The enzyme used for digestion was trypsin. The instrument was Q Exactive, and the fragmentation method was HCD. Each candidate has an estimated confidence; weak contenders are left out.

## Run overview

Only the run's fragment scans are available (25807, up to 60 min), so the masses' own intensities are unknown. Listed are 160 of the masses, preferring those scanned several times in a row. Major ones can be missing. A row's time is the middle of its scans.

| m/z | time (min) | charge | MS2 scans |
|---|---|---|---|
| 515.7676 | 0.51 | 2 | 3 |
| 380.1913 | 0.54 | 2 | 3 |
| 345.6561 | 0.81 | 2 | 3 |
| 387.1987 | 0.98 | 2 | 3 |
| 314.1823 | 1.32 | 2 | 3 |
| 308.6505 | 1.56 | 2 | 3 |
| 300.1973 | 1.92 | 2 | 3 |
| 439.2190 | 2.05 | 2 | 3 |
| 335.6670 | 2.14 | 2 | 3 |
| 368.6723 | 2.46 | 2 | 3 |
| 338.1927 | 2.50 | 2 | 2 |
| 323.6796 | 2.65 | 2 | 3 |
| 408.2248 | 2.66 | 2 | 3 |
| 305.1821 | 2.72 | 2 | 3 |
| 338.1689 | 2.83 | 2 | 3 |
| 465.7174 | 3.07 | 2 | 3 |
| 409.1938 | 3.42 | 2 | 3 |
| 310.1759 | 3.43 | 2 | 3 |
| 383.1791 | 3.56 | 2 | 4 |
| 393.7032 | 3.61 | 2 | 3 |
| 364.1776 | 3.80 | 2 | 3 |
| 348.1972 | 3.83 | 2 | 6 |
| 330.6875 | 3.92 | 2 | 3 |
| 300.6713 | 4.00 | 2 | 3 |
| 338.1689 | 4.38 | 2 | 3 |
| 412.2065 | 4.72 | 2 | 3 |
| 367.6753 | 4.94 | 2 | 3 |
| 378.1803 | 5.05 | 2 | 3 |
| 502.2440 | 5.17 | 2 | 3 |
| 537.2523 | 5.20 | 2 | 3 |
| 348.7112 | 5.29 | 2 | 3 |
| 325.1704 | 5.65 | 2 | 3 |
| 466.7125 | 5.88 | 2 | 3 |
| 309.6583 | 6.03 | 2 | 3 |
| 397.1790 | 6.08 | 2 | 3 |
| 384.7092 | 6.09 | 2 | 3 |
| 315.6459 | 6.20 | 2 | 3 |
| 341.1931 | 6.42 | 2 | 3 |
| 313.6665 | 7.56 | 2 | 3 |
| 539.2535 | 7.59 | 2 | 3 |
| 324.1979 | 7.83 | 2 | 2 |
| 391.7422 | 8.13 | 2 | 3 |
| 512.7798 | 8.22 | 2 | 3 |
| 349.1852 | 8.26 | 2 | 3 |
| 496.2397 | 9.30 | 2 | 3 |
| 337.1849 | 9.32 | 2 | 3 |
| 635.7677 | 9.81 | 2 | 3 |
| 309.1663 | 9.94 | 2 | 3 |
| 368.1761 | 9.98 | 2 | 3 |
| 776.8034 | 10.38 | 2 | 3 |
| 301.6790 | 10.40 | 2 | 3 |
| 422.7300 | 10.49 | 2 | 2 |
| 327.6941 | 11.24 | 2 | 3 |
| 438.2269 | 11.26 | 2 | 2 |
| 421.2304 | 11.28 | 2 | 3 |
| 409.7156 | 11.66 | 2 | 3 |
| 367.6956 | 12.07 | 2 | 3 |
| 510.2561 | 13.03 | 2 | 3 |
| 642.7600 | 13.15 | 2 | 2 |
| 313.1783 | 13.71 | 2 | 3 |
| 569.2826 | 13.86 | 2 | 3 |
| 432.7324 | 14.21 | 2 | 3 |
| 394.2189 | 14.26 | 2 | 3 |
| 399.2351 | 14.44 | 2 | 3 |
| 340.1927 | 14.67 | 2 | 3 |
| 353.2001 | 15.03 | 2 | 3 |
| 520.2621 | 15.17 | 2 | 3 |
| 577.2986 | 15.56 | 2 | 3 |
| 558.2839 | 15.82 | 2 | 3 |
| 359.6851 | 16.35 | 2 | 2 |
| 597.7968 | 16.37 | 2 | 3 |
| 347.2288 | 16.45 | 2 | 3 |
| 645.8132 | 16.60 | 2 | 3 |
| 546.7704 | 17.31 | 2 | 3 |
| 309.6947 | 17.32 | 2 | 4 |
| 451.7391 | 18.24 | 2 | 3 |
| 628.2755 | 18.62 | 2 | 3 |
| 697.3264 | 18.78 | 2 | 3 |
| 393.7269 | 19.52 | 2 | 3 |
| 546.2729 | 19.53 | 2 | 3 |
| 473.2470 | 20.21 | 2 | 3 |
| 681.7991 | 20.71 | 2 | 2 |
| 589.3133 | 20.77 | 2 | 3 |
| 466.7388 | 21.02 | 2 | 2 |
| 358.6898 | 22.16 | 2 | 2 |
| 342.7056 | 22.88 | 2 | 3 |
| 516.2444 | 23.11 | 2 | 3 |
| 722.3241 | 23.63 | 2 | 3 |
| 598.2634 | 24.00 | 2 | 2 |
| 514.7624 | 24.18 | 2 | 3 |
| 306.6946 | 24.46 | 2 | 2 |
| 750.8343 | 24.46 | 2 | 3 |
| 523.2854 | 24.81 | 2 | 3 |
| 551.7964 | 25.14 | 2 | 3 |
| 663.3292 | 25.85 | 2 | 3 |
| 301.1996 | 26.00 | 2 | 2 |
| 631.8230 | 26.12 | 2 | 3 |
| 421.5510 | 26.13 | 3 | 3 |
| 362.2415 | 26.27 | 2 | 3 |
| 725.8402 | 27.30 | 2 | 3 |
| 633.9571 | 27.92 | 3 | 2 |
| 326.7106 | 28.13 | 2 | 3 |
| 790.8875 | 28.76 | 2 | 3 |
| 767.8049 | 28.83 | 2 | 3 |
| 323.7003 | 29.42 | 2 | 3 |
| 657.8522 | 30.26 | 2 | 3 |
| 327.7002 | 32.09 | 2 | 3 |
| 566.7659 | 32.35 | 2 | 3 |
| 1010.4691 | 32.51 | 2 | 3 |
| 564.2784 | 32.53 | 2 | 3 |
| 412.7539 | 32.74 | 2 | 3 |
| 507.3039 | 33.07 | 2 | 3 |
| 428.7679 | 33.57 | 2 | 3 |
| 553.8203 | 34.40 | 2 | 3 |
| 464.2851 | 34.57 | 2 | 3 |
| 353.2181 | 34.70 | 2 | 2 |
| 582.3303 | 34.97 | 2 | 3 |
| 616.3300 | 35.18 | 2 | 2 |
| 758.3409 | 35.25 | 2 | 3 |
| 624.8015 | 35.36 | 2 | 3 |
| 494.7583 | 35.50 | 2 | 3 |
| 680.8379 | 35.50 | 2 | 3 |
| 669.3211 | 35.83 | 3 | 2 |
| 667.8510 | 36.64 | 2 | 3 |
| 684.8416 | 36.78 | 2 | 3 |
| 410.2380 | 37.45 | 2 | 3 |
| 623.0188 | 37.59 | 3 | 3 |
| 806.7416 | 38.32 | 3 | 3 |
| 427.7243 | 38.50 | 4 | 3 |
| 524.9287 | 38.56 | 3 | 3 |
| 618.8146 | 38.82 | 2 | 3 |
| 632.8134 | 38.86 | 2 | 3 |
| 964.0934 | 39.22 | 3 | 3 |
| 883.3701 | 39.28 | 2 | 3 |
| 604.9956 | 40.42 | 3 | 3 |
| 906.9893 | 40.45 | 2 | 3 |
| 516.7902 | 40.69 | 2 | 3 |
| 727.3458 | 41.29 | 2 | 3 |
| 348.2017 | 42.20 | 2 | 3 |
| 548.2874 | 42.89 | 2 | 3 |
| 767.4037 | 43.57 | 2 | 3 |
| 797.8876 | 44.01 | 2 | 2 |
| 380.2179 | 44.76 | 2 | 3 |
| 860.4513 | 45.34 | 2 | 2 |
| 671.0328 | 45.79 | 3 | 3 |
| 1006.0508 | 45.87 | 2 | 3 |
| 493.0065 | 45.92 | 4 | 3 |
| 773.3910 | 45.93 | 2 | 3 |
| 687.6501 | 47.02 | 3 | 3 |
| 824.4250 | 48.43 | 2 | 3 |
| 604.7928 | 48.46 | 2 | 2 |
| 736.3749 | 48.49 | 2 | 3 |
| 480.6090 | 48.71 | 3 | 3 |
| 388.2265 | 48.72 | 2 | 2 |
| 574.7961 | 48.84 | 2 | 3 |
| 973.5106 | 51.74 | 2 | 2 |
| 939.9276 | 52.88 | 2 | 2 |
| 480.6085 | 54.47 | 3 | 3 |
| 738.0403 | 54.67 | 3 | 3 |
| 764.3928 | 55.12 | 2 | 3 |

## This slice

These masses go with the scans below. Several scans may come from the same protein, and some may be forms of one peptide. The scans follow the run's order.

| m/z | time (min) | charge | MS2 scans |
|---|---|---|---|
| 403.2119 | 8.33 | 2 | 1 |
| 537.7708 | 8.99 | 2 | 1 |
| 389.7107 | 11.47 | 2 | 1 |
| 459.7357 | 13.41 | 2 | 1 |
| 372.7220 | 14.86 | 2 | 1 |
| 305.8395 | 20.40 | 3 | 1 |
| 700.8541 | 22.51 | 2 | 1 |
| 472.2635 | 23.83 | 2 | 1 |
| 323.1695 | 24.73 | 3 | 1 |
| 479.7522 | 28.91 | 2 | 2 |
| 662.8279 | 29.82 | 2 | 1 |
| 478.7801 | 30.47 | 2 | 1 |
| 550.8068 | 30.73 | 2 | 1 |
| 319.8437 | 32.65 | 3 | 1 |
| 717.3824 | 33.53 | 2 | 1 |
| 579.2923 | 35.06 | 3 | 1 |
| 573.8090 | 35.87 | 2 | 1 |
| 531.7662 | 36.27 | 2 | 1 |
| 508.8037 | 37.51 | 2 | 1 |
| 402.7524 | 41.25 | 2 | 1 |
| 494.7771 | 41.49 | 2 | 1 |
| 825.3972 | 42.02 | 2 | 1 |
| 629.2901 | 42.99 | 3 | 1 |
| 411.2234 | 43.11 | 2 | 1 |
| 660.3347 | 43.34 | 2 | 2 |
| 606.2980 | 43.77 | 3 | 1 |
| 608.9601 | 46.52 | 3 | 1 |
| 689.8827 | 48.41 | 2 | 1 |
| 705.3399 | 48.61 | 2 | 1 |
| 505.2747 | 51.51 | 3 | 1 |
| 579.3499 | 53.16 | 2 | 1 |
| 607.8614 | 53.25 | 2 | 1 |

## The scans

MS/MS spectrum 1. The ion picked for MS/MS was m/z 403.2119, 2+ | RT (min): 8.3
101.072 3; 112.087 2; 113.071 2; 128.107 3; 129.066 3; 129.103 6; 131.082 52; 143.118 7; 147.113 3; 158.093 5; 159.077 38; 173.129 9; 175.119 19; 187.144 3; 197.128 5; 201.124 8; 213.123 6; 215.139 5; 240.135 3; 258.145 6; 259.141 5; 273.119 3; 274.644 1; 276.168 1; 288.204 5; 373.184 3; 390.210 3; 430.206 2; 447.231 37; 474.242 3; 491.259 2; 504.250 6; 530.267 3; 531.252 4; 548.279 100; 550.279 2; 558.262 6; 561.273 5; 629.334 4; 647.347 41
Peptide: SAVTGNTR (almost certain, 99%)
Peak labels: y5 (548.279) | a2 (131.082) | y6 (647.347) | b2 (159.077) | y4 (447.231) | y1 (175.119) | VT-CO internal (173.129) | VT internal (201.124) | b3 (258.145) | y2-NH3 (259.141) | y1-NH3 (158.093) | y5-NH3 (531.252) | y6-H2O (629.334) | TGN internal (273.119) | y3-NH3 (373.184) | y3 (390.210) | b3-H2O (240.135) | y4-NH3 (430.206) | immonium R-NH3 (112.087) | y5(2+) (274.644) | y2 (276.168)

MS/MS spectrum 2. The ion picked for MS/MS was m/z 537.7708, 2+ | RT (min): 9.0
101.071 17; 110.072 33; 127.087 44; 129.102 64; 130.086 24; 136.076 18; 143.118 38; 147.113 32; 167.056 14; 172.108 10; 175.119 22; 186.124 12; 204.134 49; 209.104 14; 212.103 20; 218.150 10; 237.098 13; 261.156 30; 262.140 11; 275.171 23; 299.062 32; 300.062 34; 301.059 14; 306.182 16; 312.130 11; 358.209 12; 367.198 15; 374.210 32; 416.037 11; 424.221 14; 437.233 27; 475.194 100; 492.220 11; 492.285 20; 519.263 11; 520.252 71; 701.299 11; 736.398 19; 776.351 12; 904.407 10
Peptide: NSHAQYVAGK (almost certain, 99%)
Peak labels: y1-H2O (129.102) | y2 (204.134) | immonium H (110.072) | y1 (147.113) | y8(2+) (437.233) | y1-NH3 (130.086) | y3 (275.171) | y7 (736.398) | immonium Y (136.076) | immonium Q (101.071) | y2-H2O (186.124) | b6 (701.299)

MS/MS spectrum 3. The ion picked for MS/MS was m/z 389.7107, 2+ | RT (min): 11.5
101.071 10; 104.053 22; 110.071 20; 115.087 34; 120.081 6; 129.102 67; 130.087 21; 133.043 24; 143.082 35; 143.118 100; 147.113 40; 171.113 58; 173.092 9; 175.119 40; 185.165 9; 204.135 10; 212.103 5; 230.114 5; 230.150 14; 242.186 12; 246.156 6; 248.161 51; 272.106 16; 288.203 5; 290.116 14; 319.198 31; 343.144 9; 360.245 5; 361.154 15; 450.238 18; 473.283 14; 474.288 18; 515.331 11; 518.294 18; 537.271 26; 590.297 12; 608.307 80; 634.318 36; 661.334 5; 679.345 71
Peptide: VAASMATK (almost certain, 99%)
Peak labels: a2 (143.118) | y6 (608.307) | y7 (679.345) | y1-H2O (129.102) | b2 (171.113) | y2 (248.161) | y1 (147.113) | AA internal (143.082) | AA-CO internal (115.087) | y3 (319.198) | y5 (537.271) | immonium M (104.053) | y1-NH3 (130.087) | y4 (450.238) | ASM-H2O internal (272.106) | AASM internal (361.154) | ASM internal (290.116) | y2-H2O (230.150) | y6-H2O (590.297) | AT internal (173.092) | AAS-H2O internal (212.103) | AAS internal (230.114) | y7-H2O (661.334)

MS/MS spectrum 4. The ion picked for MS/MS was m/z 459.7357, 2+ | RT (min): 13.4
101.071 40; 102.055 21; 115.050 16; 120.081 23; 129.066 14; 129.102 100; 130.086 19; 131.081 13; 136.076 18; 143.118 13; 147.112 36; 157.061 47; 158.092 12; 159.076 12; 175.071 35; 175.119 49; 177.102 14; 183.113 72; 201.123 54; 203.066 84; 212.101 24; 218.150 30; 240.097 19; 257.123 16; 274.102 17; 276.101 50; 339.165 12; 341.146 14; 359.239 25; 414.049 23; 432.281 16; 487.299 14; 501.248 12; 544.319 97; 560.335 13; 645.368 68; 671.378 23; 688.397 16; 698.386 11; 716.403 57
Peptide: SDATGQALR (almost certain, 99%)
Peak labels: y5 (544.319) | b2 (203.066) | y6 (645.368) | y7 (716.403) | y1 (175.119) | immonium Q (101.071) | a2 (175.071) | y3 (359.239) | b3 (274.102) | GQA internal (257.123) | y4 (487.299) | y1-NH3 (158.092) | y7-H2O (698.386)

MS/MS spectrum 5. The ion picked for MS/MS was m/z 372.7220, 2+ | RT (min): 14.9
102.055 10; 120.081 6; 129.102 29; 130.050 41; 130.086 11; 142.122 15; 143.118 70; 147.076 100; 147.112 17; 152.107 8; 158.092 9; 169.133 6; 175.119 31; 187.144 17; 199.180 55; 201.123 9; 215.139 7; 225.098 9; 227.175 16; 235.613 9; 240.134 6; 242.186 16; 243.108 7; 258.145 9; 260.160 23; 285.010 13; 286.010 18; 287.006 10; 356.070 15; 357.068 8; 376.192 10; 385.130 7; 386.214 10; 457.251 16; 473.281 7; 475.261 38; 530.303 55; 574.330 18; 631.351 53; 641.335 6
Peptide: LTGNAIR (highly likely, 95%)
Peak labels: y5 (530.303) | y6 (631.351) | y1 (175.119) | a2 (187.144) | y1-NH3 (158.092) | y4 (473.281) | b2 (215.139) | GNA internal (243.108)

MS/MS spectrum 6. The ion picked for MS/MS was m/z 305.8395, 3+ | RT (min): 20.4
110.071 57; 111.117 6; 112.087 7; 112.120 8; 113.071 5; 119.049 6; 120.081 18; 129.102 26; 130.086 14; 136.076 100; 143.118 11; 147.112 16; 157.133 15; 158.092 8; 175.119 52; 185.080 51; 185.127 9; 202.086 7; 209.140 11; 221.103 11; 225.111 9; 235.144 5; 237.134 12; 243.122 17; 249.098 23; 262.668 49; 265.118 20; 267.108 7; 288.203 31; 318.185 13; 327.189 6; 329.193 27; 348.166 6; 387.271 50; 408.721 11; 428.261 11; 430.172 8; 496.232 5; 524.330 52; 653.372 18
Peptide: VYEHVLR (almost certain, 99%)
Peak labels: immonium Y (136.076) | immonium H (110.071) | y4 (524.330) | y1 (175.119) | y3 (387.271) | y4(2+) (262.668) | y2 (288.203) | EH-H2O internal (249.098) | y5 (653.372) | y5-H2O(2+) (318.185) | HV internal (237.134) | HV-CO internal (209.140) | y6(2+) (408.721) | YEH internal (430.172) | y1-NH3 (158.092) | EH internal (267.108) | immonium R-NH3 (112.087) | y5(2+) (327.189) | a2 (235.144)

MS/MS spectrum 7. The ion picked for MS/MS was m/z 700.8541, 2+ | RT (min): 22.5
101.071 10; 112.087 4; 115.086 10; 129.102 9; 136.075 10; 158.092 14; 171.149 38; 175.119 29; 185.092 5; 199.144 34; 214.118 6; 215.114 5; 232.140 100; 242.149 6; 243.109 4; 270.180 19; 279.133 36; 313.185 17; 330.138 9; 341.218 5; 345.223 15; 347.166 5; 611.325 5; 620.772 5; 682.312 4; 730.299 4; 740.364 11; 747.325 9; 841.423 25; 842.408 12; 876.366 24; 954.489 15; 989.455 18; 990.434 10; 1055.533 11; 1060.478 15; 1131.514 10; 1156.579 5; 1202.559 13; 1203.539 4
Peptide: VVAAAIEQNNDEK (almost certain, 99%)
Peak labels: a2 (171.149) | b2 (199.144) | y7 (876.366) | b3 (270.180) | y8 (989.455) | VAAA internal (313.185) | y9 (1060.478) | y11 (1202.559) | immonium Q (101.071) | y10 (1131.514) | y6 (747.325) | y1-H2O (129.102) | VAA internal (242.149) | AAA internal (214.118) | b4 (341.218) | y6-NH3 (730.299)

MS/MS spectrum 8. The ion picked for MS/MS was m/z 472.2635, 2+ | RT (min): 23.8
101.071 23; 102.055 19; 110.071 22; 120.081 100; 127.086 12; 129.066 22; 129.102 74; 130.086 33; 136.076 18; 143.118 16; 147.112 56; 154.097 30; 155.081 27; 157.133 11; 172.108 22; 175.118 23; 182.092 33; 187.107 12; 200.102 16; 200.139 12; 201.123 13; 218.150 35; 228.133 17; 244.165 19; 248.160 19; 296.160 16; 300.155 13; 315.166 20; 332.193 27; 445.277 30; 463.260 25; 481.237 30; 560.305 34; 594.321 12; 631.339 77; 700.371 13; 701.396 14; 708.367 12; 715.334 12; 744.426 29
Peptide: QAIADINAK (almost certain, 99%)
Peak labels: y6 (631.339) | y1-H2O (129.102) | y1 (147.112) | y2 (218.150) | y5 (560.305) | y1-NH3 (130.086) | b2-H2O (182.092) | y4 (445.277) | b5-H2O (481.237) | y7 (744.426) | y3 (332.193) | p-H2O(2+) (463.260) | a1 (101.071) | a2 (172.108) | y3-NH3 (315.166) | IN internal (228.133) | b3-NH3 (296.160) | b2 (200.102) | y2-NH3 (201.123) | IAD internal (300.155) | y2-H2O (200.139) | b6-H2O (594.321) | b7-H2O (708.367)

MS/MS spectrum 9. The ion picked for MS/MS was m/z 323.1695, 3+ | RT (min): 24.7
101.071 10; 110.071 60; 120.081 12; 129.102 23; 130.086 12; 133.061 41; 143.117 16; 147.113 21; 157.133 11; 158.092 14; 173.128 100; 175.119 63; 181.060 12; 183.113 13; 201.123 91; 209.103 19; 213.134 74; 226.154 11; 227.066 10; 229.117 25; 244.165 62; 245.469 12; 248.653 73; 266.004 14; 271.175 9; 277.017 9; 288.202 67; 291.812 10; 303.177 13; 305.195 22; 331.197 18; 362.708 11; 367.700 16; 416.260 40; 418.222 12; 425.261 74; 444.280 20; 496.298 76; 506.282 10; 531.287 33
Peptide: DQDLAHLR (almost certain, 99%)
Peak labels: DL-CO internal (201.123) | y4 (496.298) | y3(2+) (213.134) | y3 (425.261) | y4(2+) (248.653) | y2 (288.202) | y1 (175.119) | immonium H (110.071) | DL internal (229.117) | y5(2+) (305.195) | AH internal (209.103) | y1-NH3 (158.092) | y7-NH3(2+) (418.222) | y6(2+) (362.708) | immonium Q (101.071) | b2-NH3 (227.066) | y2-NH3 (271.175)

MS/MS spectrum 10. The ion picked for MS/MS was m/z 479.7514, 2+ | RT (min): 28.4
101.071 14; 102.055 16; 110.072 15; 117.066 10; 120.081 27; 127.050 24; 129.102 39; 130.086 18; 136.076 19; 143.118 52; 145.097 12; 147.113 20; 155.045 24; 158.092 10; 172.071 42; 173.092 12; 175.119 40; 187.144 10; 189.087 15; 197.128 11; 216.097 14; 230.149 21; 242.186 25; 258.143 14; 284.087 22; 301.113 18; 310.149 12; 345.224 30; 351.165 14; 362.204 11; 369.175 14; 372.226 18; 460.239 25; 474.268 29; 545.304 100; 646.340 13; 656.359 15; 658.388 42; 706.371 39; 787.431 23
Peptide: GNELAEGIR (almost certain, 99%)
Peak labels: y5 (545.304) | y6 (658.388) | b2 (172.071) | y1 (175.119) | y3 (345.224) | y4 (474.268) | b2-NH3 (155.045) | y7 (787.431) | b3-NH3 (284.087) | b3 (301.113) | immonium E (102.055) | y1-NH3 (158.092)

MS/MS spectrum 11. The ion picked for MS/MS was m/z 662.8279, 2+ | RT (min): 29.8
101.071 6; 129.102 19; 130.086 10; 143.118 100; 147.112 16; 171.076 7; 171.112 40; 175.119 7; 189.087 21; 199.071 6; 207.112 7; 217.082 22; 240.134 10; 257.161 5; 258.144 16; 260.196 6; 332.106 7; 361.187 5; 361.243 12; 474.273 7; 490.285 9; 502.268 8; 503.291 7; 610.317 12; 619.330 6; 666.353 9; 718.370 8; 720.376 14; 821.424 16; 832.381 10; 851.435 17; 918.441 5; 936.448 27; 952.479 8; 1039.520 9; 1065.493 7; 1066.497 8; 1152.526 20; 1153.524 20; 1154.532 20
Peptide: AVDSTGQYGLSAR (almost certain, 99%)
Peak labels: a2 (143.118) | b2 (171.112) | ST internal (189.087) | y11 (1154.532) | y8 (851.435) | a3 (258.144) | y6 (666.353) | y10 (1039.520) | y9 (952.479) | y5 (503.291) | y1 (175.119) | ST-H2O internal (171.076) | immonium Q (101.071)

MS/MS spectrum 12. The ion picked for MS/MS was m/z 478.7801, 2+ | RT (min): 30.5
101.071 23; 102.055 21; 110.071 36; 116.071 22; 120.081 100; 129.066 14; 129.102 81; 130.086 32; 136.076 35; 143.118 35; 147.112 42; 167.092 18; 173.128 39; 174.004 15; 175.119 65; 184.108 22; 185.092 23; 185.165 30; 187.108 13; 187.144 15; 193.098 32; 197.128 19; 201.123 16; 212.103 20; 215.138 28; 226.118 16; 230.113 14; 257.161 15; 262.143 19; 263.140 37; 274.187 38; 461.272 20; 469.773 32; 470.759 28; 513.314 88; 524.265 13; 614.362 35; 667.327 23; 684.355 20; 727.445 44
Peptide: QTLTPQLR (highly likely, 95%)
Peak labels: y4 (513.314) | y1 (175.119) | y6 (727.445) | y5 (614.362) | p-H2O(2+) (469.773) | a1 (101.071) | b2-H2O (212.103) | y4(2+) (257.161) | b2 (230.113)

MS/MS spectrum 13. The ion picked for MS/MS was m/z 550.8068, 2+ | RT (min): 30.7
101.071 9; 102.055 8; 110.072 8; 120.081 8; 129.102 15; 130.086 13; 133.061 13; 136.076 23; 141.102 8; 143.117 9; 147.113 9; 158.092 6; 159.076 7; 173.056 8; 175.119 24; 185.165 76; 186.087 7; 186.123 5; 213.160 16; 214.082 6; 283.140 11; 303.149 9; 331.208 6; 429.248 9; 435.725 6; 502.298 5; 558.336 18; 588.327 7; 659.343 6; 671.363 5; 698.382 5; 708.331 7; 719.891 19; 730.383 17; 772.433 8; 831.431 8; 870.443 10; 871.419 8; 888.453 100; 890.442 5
Peptide: VIGTGDNIGVR (almost certain, 99%)
Peak labels: y9 (888.453) | a2 (185.165) | y1 (175.119) | y5 (558.336) | y7 (730.383) | b2 (213.160) | y9-H2O (870.443) | y8 (831.431) | GD internal (173.056) | y9-NH3 (871.419) | GT internal (159.076) | y1-NH3 (158.092) | y9-H2O(2+) (435.725) | y3 (331.208)

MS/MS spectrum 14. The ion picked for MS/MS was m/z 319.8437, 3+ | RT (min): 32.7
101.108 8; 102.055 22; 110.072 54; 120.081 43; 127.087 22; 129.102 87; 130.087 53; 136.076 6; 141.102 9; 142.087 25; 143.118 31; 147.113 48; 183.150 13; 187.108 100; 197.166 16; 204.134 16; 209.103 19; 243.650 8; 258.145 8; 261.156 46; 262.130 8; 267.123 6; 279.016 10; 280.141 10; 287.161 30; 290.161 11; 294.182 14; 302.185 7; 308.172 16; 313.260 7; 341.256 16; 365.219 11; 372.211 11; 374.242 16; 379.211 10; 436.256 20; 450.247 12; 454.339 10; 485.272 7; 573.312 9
Peptide: DVGLHAAFK (almost certain, 99%)
Peak labels: a2 (187.108) | y1-H2O (129.102) | immonium H (110.072) | y1-NH3 (130.087) | y1 (147.113) | immonium F (120.081) | y5(2+) (287.161) | y4 (436.256) | HA internal (209.103) | GLH internal (308.172) | y2 (294.182) | y7(2+) (372.211) | y3 (365.219) | GLHA internal (379.211) | HAA internal (280.141) | y5 (573.312) | immonium K (101.108)

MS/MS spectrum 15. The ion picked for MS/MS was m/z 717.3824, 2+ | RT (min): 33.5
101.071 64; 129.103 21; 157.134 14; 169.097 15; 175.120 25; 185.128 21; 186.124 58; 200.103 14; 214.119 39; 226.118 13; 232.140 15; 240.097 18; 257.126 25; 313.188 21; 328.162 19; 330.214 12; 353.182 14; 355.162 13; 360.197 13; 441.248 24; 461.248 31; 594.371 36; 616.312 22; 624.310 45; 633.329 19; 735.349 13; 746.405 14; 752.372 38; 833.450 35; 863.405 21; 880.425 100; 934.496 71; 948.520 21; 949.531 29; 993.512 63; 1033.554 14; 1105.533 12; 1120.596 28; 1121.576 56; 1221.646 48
Peptide: IAQQIQQYTQGR (highly likely, 90%)
Peak labels: y7 (880.425) | immonium Q (101.071) | y8 (993.512) | y9 (1121.576) | y5 (624.310) | y6 (752.372) | y4 (461.248) | QQ internal (257.126) | y1 (175.120) | b4 (441.248) | y10-H2O(2+) (616.312) | b3 (313.188) | b2 (185.128) | y7-NH3 (863.405) | AQQ internal (328.162) | y2 (232.140) | a2 (157.134) | AQ internal (200.103) | y6-NH3 (735.349) | y3 (360.197)

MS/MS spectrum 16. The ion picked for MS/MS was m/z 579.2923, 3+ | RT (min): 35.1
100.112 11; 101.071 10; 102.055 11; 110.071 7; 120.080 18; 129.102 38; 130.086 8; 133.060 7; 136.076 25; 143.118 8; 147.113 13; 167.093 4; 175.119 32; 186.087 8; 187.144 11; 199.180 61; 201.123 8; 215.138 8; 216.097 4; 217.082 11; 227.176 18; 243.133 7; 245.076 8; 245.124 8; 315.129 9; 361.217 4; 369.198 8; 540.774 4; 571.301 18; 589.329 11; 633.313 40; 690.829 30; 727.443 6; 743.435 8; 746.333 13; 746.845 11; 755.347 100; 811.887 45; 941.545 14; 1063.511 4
Peptide: ILEDANGYRDEVVSR (almost certain, 99%)
Peak labels: y13(2+) (755.347) | a2 (199.180) | y14(2+) (811.887) | y11(2+) (633.313) | y1 (175.119) | y12(2+) (690.829) | immonium Y (136.076) | b2 (227.176) | y13-H2O(2+) (746.333) | y13-NH3(2+) (746.845) | immonium E (102.055) | y5 (589.329) | ED-CO internal (217.082) | LE-CO internal (215.138) | AN internal (186.087) | y2-NH3 (245.124) | ED internal (245.076) | LE internal (243.133) | y9-NH3 (1063.511) | y3 (361.217) | y9(2+) (540.774)

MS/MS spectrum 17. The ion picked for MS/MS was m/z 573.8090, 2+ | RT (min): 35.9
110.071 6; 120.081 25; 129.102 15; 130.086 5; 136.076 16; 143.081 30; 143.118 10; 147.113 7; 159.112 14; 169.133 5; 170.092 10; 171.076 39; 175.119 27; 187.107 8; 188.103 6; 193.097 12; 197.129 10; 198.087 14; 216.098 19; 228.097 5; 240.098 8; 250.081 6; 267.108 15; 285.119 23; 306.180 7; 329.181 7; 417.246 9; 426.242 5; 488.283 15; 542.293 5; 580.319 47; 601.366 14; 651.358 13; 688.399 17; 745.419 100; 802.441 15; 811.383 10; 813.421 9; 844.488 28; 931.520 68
Peptide: [Carbamidomethyl]-GTSVGTLAIDR (more likely than not, 65%)
Peak labels: y7 (745.419) | y9 (931.520) | y8 (844.488) | y1 (175.119) | b3-H2O (285.119) | b2 (216.098) | y6 (688.399) | b2-H2O (198.087) | SV-CO internal (159.112) | SV internal (187.107) | a2 (188.103)

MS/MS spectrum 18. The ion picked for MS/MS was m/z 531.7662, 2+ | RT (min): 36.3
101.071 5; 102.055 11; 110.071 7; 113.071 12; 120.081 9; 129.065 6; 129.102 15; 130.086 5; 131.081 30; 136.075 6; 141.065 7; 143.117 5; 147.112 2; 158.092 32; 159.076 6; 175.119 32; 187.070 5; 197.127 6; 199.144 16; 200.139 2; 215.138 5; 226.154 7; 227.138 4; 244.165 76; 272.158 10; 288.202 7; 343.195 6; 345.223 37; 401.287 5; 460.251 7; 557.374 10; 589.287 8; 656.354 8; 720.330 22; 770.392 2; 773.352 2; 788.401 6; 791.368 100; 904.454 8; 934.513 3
Peptide: [Carbamidomethyl]-TIAMEDGLR (highly likely, 85%)
Peak labels: y7 (791.368) | a2 (244.165) | y3 (345.223) | y1-NH3 (158.092) | y1 (175.119) | a1 (131.081) | y6 (720.330) | immonium E (102.055) | b2 (272.158) | y5 (589.287) | y8 (904.454) | y4 (460.251) | y2 (288.202) | b3 (343.195) | b1 (159.076) | y7-H2O (773.352)

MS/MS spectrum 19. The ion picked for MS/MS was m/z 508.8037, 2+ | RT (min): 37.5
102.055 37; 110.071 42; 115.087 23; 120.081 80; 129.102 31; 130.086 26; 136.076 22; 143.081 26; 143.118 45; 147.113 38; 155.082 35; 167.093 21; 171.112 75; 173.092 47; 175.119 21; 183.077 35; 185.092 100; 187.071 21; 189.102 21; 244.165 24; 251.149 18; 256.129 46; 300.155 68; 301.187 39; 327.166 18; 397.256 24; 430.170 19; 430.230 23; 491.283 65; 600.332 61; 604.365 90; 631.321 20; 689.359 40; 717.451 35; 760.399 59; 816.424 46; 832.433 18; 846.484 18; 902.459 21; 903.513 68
Peptide: LGEIISGTVK (almost certain, 99%)
Peak labels: y6 (604.365) | b2 (171.112) | b3 (300.155) | y9 (903.513) | y5 (491.283) | a2 (143.118) | y1 (147.113) | immonium E (102.055) | y7 (717.451) | y1-H2O (129.102) | y1-NH3 (130.086) | y8 (846.484)

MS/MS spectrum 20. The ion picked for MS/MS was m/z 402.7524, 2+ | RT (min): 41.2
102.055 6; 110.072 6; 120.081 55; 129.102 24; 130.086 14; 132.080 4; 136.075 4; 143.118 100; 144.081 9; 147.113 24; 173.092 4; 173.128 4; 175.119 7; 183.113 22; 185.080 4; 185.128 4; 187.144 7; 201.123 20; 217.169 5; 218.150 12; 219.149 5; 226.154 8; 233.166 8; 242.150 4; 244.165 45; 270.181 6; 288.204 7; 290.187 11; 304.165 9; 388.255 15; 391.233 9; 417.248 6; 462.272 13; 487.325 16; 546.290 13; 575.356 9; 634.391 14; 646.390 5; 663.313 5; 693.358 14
Peptide: [Carbamidomethyl]-IFVGLAK (highly likely, 90%)
Peak labels: a1 (143.118) | immonium F (120.081) | y5(2+) (244.165) | y1-H2O (129.102) | y1 (147.113) | y2-NH3 (201.123) | y5 (487.325) | y4 (388.255) | y1-NH3 (130.086) | y6 (634.391) | y2 (218.150) | a2 (290.187) | FVG internal (304.165) | VGL internal (270.181) | b3 (417.248) | GLA internal (242.150) | LA internal (185.128)

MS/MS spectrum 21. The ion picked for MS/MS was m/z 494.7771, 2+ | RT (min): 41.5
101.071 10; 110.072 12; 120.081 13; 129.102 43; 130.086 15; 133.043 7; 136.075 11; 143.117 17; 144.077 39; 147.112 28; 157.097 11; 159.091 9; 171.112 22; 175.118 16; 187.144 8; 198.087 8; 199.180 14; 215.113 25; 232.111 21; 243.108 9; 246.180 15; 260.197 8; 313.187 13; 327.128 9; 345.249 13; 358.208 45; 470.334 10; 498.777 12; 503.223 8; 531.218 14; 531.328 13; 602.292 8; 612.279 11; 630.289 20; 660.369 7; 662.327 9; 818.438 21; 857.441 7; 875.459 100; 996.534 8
Peptide: IGGTEWVVK (almost certain, 99%)
Peak labels: y8 (875.459) | y1-H2O (129.102) | y1 (147.112) | b2 (171.112) | y7 (818.438) | a2 (143.117) | y2 (246.180) | y1-NH3 (130.086) | y3 (345.249) | y4 (531.328) | immonium W (159.091) | y5 (660.369)

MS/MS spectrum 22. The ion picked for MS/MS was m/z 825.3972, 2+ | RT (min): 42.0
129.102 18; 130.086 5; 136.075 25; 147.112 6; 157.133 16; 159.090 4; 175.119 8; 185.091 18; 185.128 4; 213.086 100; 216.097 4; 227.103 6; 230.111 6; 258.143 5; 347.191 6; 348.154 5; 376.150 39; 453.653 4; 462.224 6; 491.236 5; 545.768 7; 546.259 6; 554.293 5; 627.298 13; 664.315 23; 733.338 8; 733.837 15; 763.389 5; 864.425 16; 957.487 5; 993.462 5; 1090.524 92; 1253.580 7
Peptide: ALPDYPETVTTDAEK (almost certain, 99%)
Peak labels: PD internal (213.086) | y10 (1090.524) | PDY internal (376.150) | immonium Y (136.075) | y6 (664.315) | y1-H2O (129.102) | PD-CO internal (185.091) | a2 (157.133) | y8 (864.425) | y11(2+) (627.298) | y13(2+) (733.338) | y10(2+) (545.768) | y11 (1253.580) | y4 (462.224) | PE internal (227.103) | y1 (147.112) | y3 (347.191) | y1-NH3 (130.086) | y2-H2O (258.143) | y7 (763.389) | y9 (993.462) | b2 (185.128)

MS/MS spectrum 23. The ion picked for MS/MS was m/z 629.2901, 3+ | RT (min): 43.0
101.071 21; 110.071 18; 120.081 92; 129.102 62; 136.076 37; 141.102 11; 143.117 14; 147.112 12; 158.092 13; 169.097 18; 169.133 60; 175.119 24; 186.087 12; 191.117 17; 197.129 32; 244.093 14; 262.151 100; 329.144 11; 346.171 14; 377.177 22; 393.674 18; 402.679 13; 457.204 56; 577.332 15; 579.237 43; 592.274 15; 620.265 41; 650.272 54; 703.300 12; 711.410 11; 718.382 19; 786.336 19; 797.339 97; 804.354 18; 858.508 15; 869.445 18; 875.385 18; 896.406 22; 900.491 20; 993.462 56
Peptide: [Carbamidomethyl]-VGDQYTTAPVFASDDSR (more likely than not, 70%)
Peak labels: y2 (262.151) | y7 (797.339) | immonium F (120.081) | a1 (129.102) | PV-CO internal (169.133) | y9 (993.462) | b4 (457.204) | y6 (650.272) | y5 (579.237) | b5 (620.265) | immonium Y (136.076) | PV internal (197.129) | y1 (175.119) | y8 (896.406) | y3 (377.177) | immonium Q (101.071) | AP internal (169.097) | b8-H2O (875.385) | b7-H2O (804.354) | a5 (592.274) | DQ internal (244.093) | y1-NH3 (158.092) | b6-H2O (703.300) | AP-CO internal (141.102) | b3 (329.144)

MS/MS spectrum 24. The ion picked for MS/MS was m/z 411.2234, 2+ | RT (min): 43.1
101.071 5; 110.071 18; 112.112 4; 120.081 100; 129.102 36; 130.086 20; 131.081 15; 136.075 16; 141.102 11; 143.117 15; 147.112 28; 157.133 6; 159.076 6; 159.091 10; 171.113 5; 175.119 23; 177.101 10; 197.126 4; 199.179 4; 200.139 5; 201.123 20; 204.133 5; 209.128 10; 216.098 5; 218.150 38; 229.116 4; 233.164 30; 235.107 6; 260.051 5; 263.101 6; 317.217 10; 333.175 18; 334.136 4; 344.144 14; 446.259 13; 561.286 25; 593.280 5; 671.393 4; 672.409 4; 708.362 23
Peptide: LFDIDAK (almost certain, 99%)
Peak labels: immonium F (120.081) | y2 (218.150) | y1-H2O (129.102) | a2 (233.164) | y1 (147.112) | y5 (561.286) | y6 (708.362) | y1-NH3 (130.086) | y2-NH3 (201.123) | y3 (333.175) | DID internal (344.144) | y4 (446.259) | FD-CO internal (235.107) | FD internal (263.101) | y2-H2O (200.139) | DI internal (229.116)

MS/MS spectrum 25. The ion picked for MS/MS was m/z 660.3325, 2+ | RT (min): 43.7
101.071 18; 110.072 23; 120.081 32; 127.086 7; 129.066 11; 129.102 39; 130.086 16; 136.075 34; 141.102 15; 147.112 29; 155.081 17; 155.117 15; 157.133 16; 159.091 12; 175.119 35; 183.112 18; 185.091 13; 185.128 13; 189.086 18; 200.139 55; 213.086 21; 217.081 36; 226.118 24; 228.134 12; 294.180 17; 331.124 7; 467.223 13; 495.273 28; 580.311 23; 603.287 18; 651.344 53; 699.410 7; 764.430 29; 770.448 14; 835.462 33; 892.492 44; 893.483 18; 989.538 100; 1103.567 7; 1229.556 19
Peptide: TDNPGALALYER (almost certain, 99%)
Peak labels: y9 (989.538) | y5 (651.344) | y8 (892.492) | b2 (217.081) | y1 (175.119) | immonium Y (136.075) | y7 (835.462) | y6 (764.430) | y9(2+) (495.273) | PGA internal (226.118) | y4 (580.311) | a2 (189.086) | GA-CO internal (101.071) | PG internal (155.081) | AL-CO internal (157.133) | AL internal (185.128) | y3 (467.223) | GA internal (129.066) | b3 (331.124) | PG-CO internal (127.086)

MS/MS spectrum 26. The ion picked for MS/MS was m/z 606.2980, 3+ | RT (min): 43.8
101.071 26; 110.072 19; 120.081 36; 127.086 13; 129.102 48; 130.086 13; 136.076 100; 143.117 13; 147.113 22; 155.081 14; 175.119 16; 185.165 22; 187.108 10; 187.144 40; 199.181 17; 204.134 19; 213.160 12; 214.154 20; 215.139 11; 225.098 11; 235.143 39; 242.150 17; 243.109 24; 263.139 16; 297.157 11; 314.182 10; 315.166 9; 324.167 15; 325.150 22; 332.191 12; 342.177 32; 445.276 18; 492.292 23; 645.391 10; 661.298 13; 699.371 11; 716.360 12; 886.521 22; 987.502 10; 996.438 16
Peptide: VYYDKDC[Carbamidomethyl]DLSIIQGK (highly likely, 90%)
Peak labels: immonium Y (136.076) | y1-H2O (129.102) | a2 (235.143) | immonium Q (101.071) | y1 (147.113) | y2 (204.134) | y4 (445.276) | b2 (263.139) | y1-NH3 (130.086) | y3 (332.191) | y2-NH3 (187.108) | y6 (645.391) | y3-H2O (314.182) | y3-NH3 (315.166)

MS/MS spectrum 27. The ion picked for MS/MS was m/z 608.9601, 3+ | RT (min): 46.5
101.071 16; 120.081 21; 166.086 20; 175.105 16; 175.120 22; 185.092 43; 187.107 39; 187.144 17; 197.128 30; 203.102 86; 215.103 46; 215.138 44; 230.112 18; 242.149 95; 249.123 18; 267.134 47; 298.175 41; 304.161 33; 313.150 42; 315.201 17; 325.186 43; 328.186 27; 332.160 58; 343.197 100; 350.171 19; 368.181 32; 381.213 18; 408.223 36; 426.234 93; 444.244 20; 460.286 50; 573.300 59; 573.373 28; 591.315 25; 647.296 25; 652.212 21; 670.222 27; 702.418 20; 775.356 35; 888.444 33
Peptide: EDC[Carbamidomethyl]HGAPLGDAEIALTR (highly likely, 90%)
Peak labels: y6-NH3(2+) (343.197) | y4 (460.286) | b15(2+) (775.356) | y5 (573.373) | b6 (670.222) | y1 (175.120) | b6-H2O (652.212) | y6 (702.418)

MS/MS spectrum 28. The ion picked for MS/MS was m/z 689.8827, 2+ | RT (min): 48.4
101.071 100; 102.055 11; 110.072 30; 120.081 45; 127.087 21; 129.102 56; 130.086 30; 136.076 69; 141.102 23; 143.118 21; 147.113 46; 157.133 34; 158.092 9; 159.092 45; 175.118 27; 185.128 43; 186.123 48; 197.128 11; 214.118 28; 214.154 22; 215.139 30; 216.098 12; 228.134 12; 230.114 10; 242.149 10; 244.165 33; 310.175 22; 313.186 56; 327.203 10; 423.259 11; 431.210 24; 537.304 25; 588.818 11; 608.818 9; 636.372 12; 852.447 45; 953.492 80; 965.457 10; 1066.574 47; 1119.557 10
Peptide: LAQLTSEVNLYK (almost certain, 99%)
Peak labels: immonium Q (101.071) | y8 (953.492) | immonium Y (136.076) | b3 (313.186) | y1-H2O (129.102) | VN-CO internal (186.123) | y9 (1066.574) | y1 (147.113) | y7 (852.447) | b2 (185.128) | a2 (157.133) | y1-NH3 (130.086) | LT internal (215.139) | VN internal (214.118) | y4 (537.304) | LTSE internal (431.210) | QL-CO internal (214.154) | y2 (310.175) | y5 (636.372) | NL internal (228.134) | immonium E (102.055) | LT-H2O internal (197.128) | y10-H2O(2+) (588.818) | y3 (423.259) | VNL internal (327.203) | QL internal (242.149)

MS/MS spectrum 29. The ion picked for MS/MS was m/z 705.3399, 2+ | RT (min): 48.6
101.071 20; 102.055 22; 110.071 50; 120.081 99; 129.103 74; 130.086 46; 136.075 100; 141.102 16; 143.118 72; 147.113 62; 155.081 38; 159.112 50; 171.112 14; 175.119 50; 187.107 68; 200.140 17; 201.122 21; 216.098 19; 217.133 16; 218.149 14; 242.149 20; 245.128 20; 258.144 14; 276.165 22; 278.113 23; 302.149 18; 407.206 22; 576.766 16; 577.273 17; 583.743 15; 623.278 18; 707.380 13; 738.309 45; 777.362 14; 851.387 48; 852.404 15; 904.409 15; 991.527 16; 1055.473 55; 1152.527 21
Peptide: SVAPGFIDTDMTR (almost certain, 99%)
Peak labels: immonium F (120.081) | VA-CO internal (143.118) | b2 (187.107) | y9 (1055.473) | y1 (175.119) | a2 (159.112) | y7 (851.387) | y6 (738.309) | PG internal (155.081) | y3 (407.206) | y2 (276.165) | y10 (1152.527) | PGF internal (302.149) | y5 (623.278) | y10(2+) (576.766) | b3 (258.144) | VA internal (171.112)

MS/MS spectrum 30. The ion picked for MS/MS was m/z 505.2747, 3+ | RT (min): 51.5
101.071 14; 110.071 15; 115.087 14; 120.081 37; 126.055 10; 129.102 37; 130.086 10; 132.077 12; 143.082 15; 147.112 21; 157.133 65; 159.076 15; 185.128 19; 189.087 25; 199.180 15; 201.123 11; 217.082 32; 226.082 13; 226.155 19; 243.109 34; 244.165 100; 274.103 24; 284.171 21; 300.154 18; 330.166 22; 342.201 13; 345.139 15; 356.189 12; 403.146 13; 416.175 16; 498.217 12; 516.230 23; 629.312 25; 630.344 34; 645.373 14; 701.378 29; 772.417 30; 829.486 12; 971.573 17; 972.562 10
Peptide: SELIDAIAASADIPK (almost certain, 99%)
Peak labels: y2 (244.165) | y1-H2O (129.102) | y6 (630.344) | b2 (217.082) | y8 (772.417) | y7 (701.378) | b6 (629.312) | a2 (189.087) | SAD internal (274.103) | b3 (330.166) | y1 (147.112) | y2-H2O (226.155) | IDA internal (300.154) | ASAD internal (345.139) | LID internal (342.201) | y1-NH3 (130.086)

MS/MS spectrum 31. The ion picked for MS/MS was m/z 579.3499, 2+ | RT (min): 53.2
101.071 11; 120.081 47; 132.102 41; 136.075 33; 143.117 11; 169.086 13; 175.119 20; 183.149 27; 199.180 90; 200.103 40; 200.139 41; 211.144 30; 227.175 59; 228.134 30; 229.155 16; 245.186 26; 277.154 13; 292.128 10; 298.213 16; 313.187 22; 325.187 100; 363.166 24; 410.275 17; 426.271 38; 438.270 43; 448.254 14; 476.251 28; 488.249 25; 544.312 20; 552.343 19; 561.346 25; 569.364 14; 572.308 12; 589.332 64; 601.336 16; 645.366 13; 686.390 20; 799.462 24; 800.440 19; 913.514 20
Peptide: LIAQYPLNIL (almost certain, 99%)
Peak labels: PLN internal (325.187) | a2 (199.180) | b5 (589.332) | b2 (227.175) | PLNI internal (438.270) | y1 (132.102) | LN-CO internal (200.139) | AQ internal (200.103) | b4 (426.271) | immonium Y (136.075) | LN internal (228.134) | PL internal (211.144) | IAQY internal (476.251) | PL-CO internal (183.149) | y2 (245.186) | YPLN internal (488.249) | AQY internal (363.166) | IAQ internal (313.187) | b8 (913.514) | b6 (686.390) | y5-NH3 (552.343) | b3 (298.213) | y5 (569.364) | b5-NH3 (572.308) | immonium Q (101.071) | QY internal (292.128)

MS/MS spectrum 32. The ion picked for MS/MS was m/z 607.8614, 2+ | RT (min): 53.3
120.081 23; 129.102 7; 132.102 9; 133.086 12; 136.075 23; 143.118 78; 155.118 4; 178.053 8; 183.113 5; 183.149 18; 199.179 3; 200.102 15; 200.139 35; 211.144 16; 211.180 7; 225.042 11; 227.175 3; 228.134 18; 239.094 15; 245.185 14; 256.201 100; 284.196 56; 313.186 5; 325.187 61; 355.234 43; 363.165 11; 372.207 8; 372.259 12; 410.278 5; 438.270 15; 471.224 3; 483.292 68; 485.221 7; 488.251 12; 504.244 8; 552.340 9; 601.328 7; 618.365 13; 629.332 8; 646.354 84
Compared with scan 31, this peptide measures about 57.02 Da heavier. Recurring here: that scan's y1 and y2. Shifted by that mass: that scan's b2 to 284.196, b3 to 355.234, b4 to 483.292, b5 to 646.354.
Peptide: [Carbamidomethyl]-LIAQYPLNIL (more likely than not, 75%)
Peak labels: a2 (256.201) | b5 (646.354) | a1 (143.118) | b4 (483.292) | PLN internal (325.187) | b2 (284.196) | b3 (355.234) | LN-CO internal (200.139) | immonium Y (136.075) | LN internal (228.134) | PL-CO internal (183.149) | PL internal (211.144) | AQ internal (200.102) | PLNI internal (438.270) | y2 (245.185) | YPLN internal (488.251) | AQY internal (363.165) | y5-NH3 (552.340) | y1 (132.102) | b5-NH3 (629.332) | IAQ internal (313.186) | y2-H2O (227.175)

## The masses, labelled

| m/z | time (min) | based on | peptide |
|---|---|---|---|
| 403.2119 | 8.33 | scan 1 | SAVTGNTR |
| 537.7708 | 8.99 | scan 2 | NSHAQYVAGK |
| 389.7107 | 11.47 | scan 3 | VAASMATK |
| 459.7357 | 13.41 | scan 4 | SDATGQALR |
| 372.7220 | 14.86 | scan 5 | LTGNAIR |
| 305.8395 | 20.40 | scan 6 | VYEHVLR |
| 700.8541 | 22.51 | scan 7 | VVAAAIEQNNDEK |
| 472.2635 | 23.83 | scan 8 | QAIADINAK |
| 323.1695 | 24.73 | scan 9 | DQDLAHLR |
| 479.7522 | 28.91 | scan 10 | GNELAEGIR |
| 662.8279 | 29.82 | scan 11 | AVDSTGQYGLSAR |
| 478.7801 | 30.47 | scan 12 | QTLTPQLR |
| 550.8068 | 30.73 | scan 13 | VIGTGDNIGVR |
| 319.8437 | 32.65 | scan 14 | DVGLHAAFK |
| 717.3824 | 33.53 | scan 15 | IAQQIQQYTQGR |
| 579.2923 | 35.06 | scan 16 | ILEDANGYRDEVVSR |
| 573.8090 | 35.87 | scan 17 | [Carbamidomethyl]-GTSVGTLAIDR (uncertain) |
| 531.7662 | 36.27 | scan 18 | [Carbamidomethyl]-TIAMEDGLR |
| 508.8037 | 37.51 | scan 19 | LGEIISGTVK |
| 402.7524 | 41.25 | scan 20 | [Carbamidomethyl]-IFVGLAK |
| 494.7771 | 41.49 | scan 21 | IGGTEWVVK |
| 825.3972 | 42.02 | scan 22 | ALPDYPETVTTDAEK |
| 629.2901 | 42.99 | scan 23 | [Carbamidomethyl]-VGDQYTTAPVFASDDSR (uncertain) |
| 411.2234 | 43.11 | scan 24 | LFDIDAK |
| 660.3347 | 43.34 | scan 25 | TDNPGALALYER |
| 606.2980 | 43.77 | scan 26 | VYYDKDC[Carbamidomethyl]DLSIIQGK |
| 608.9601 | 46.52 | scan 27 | EDC[Carbamidomethyl]HGAPLGDAEIALTR |
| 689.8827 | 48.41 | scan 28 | LAQLTSEVNLYK |
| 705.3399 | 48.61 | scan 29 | SVAPGFIDTDMTR |
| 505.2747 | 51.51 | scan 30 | SELIDAIAASADIPK |
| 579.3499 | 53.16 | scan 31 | LIAQYPLNIL |
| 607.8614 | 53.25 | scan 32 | [Carbamidomethyl]-LIAQYPLNIL (uncertain) |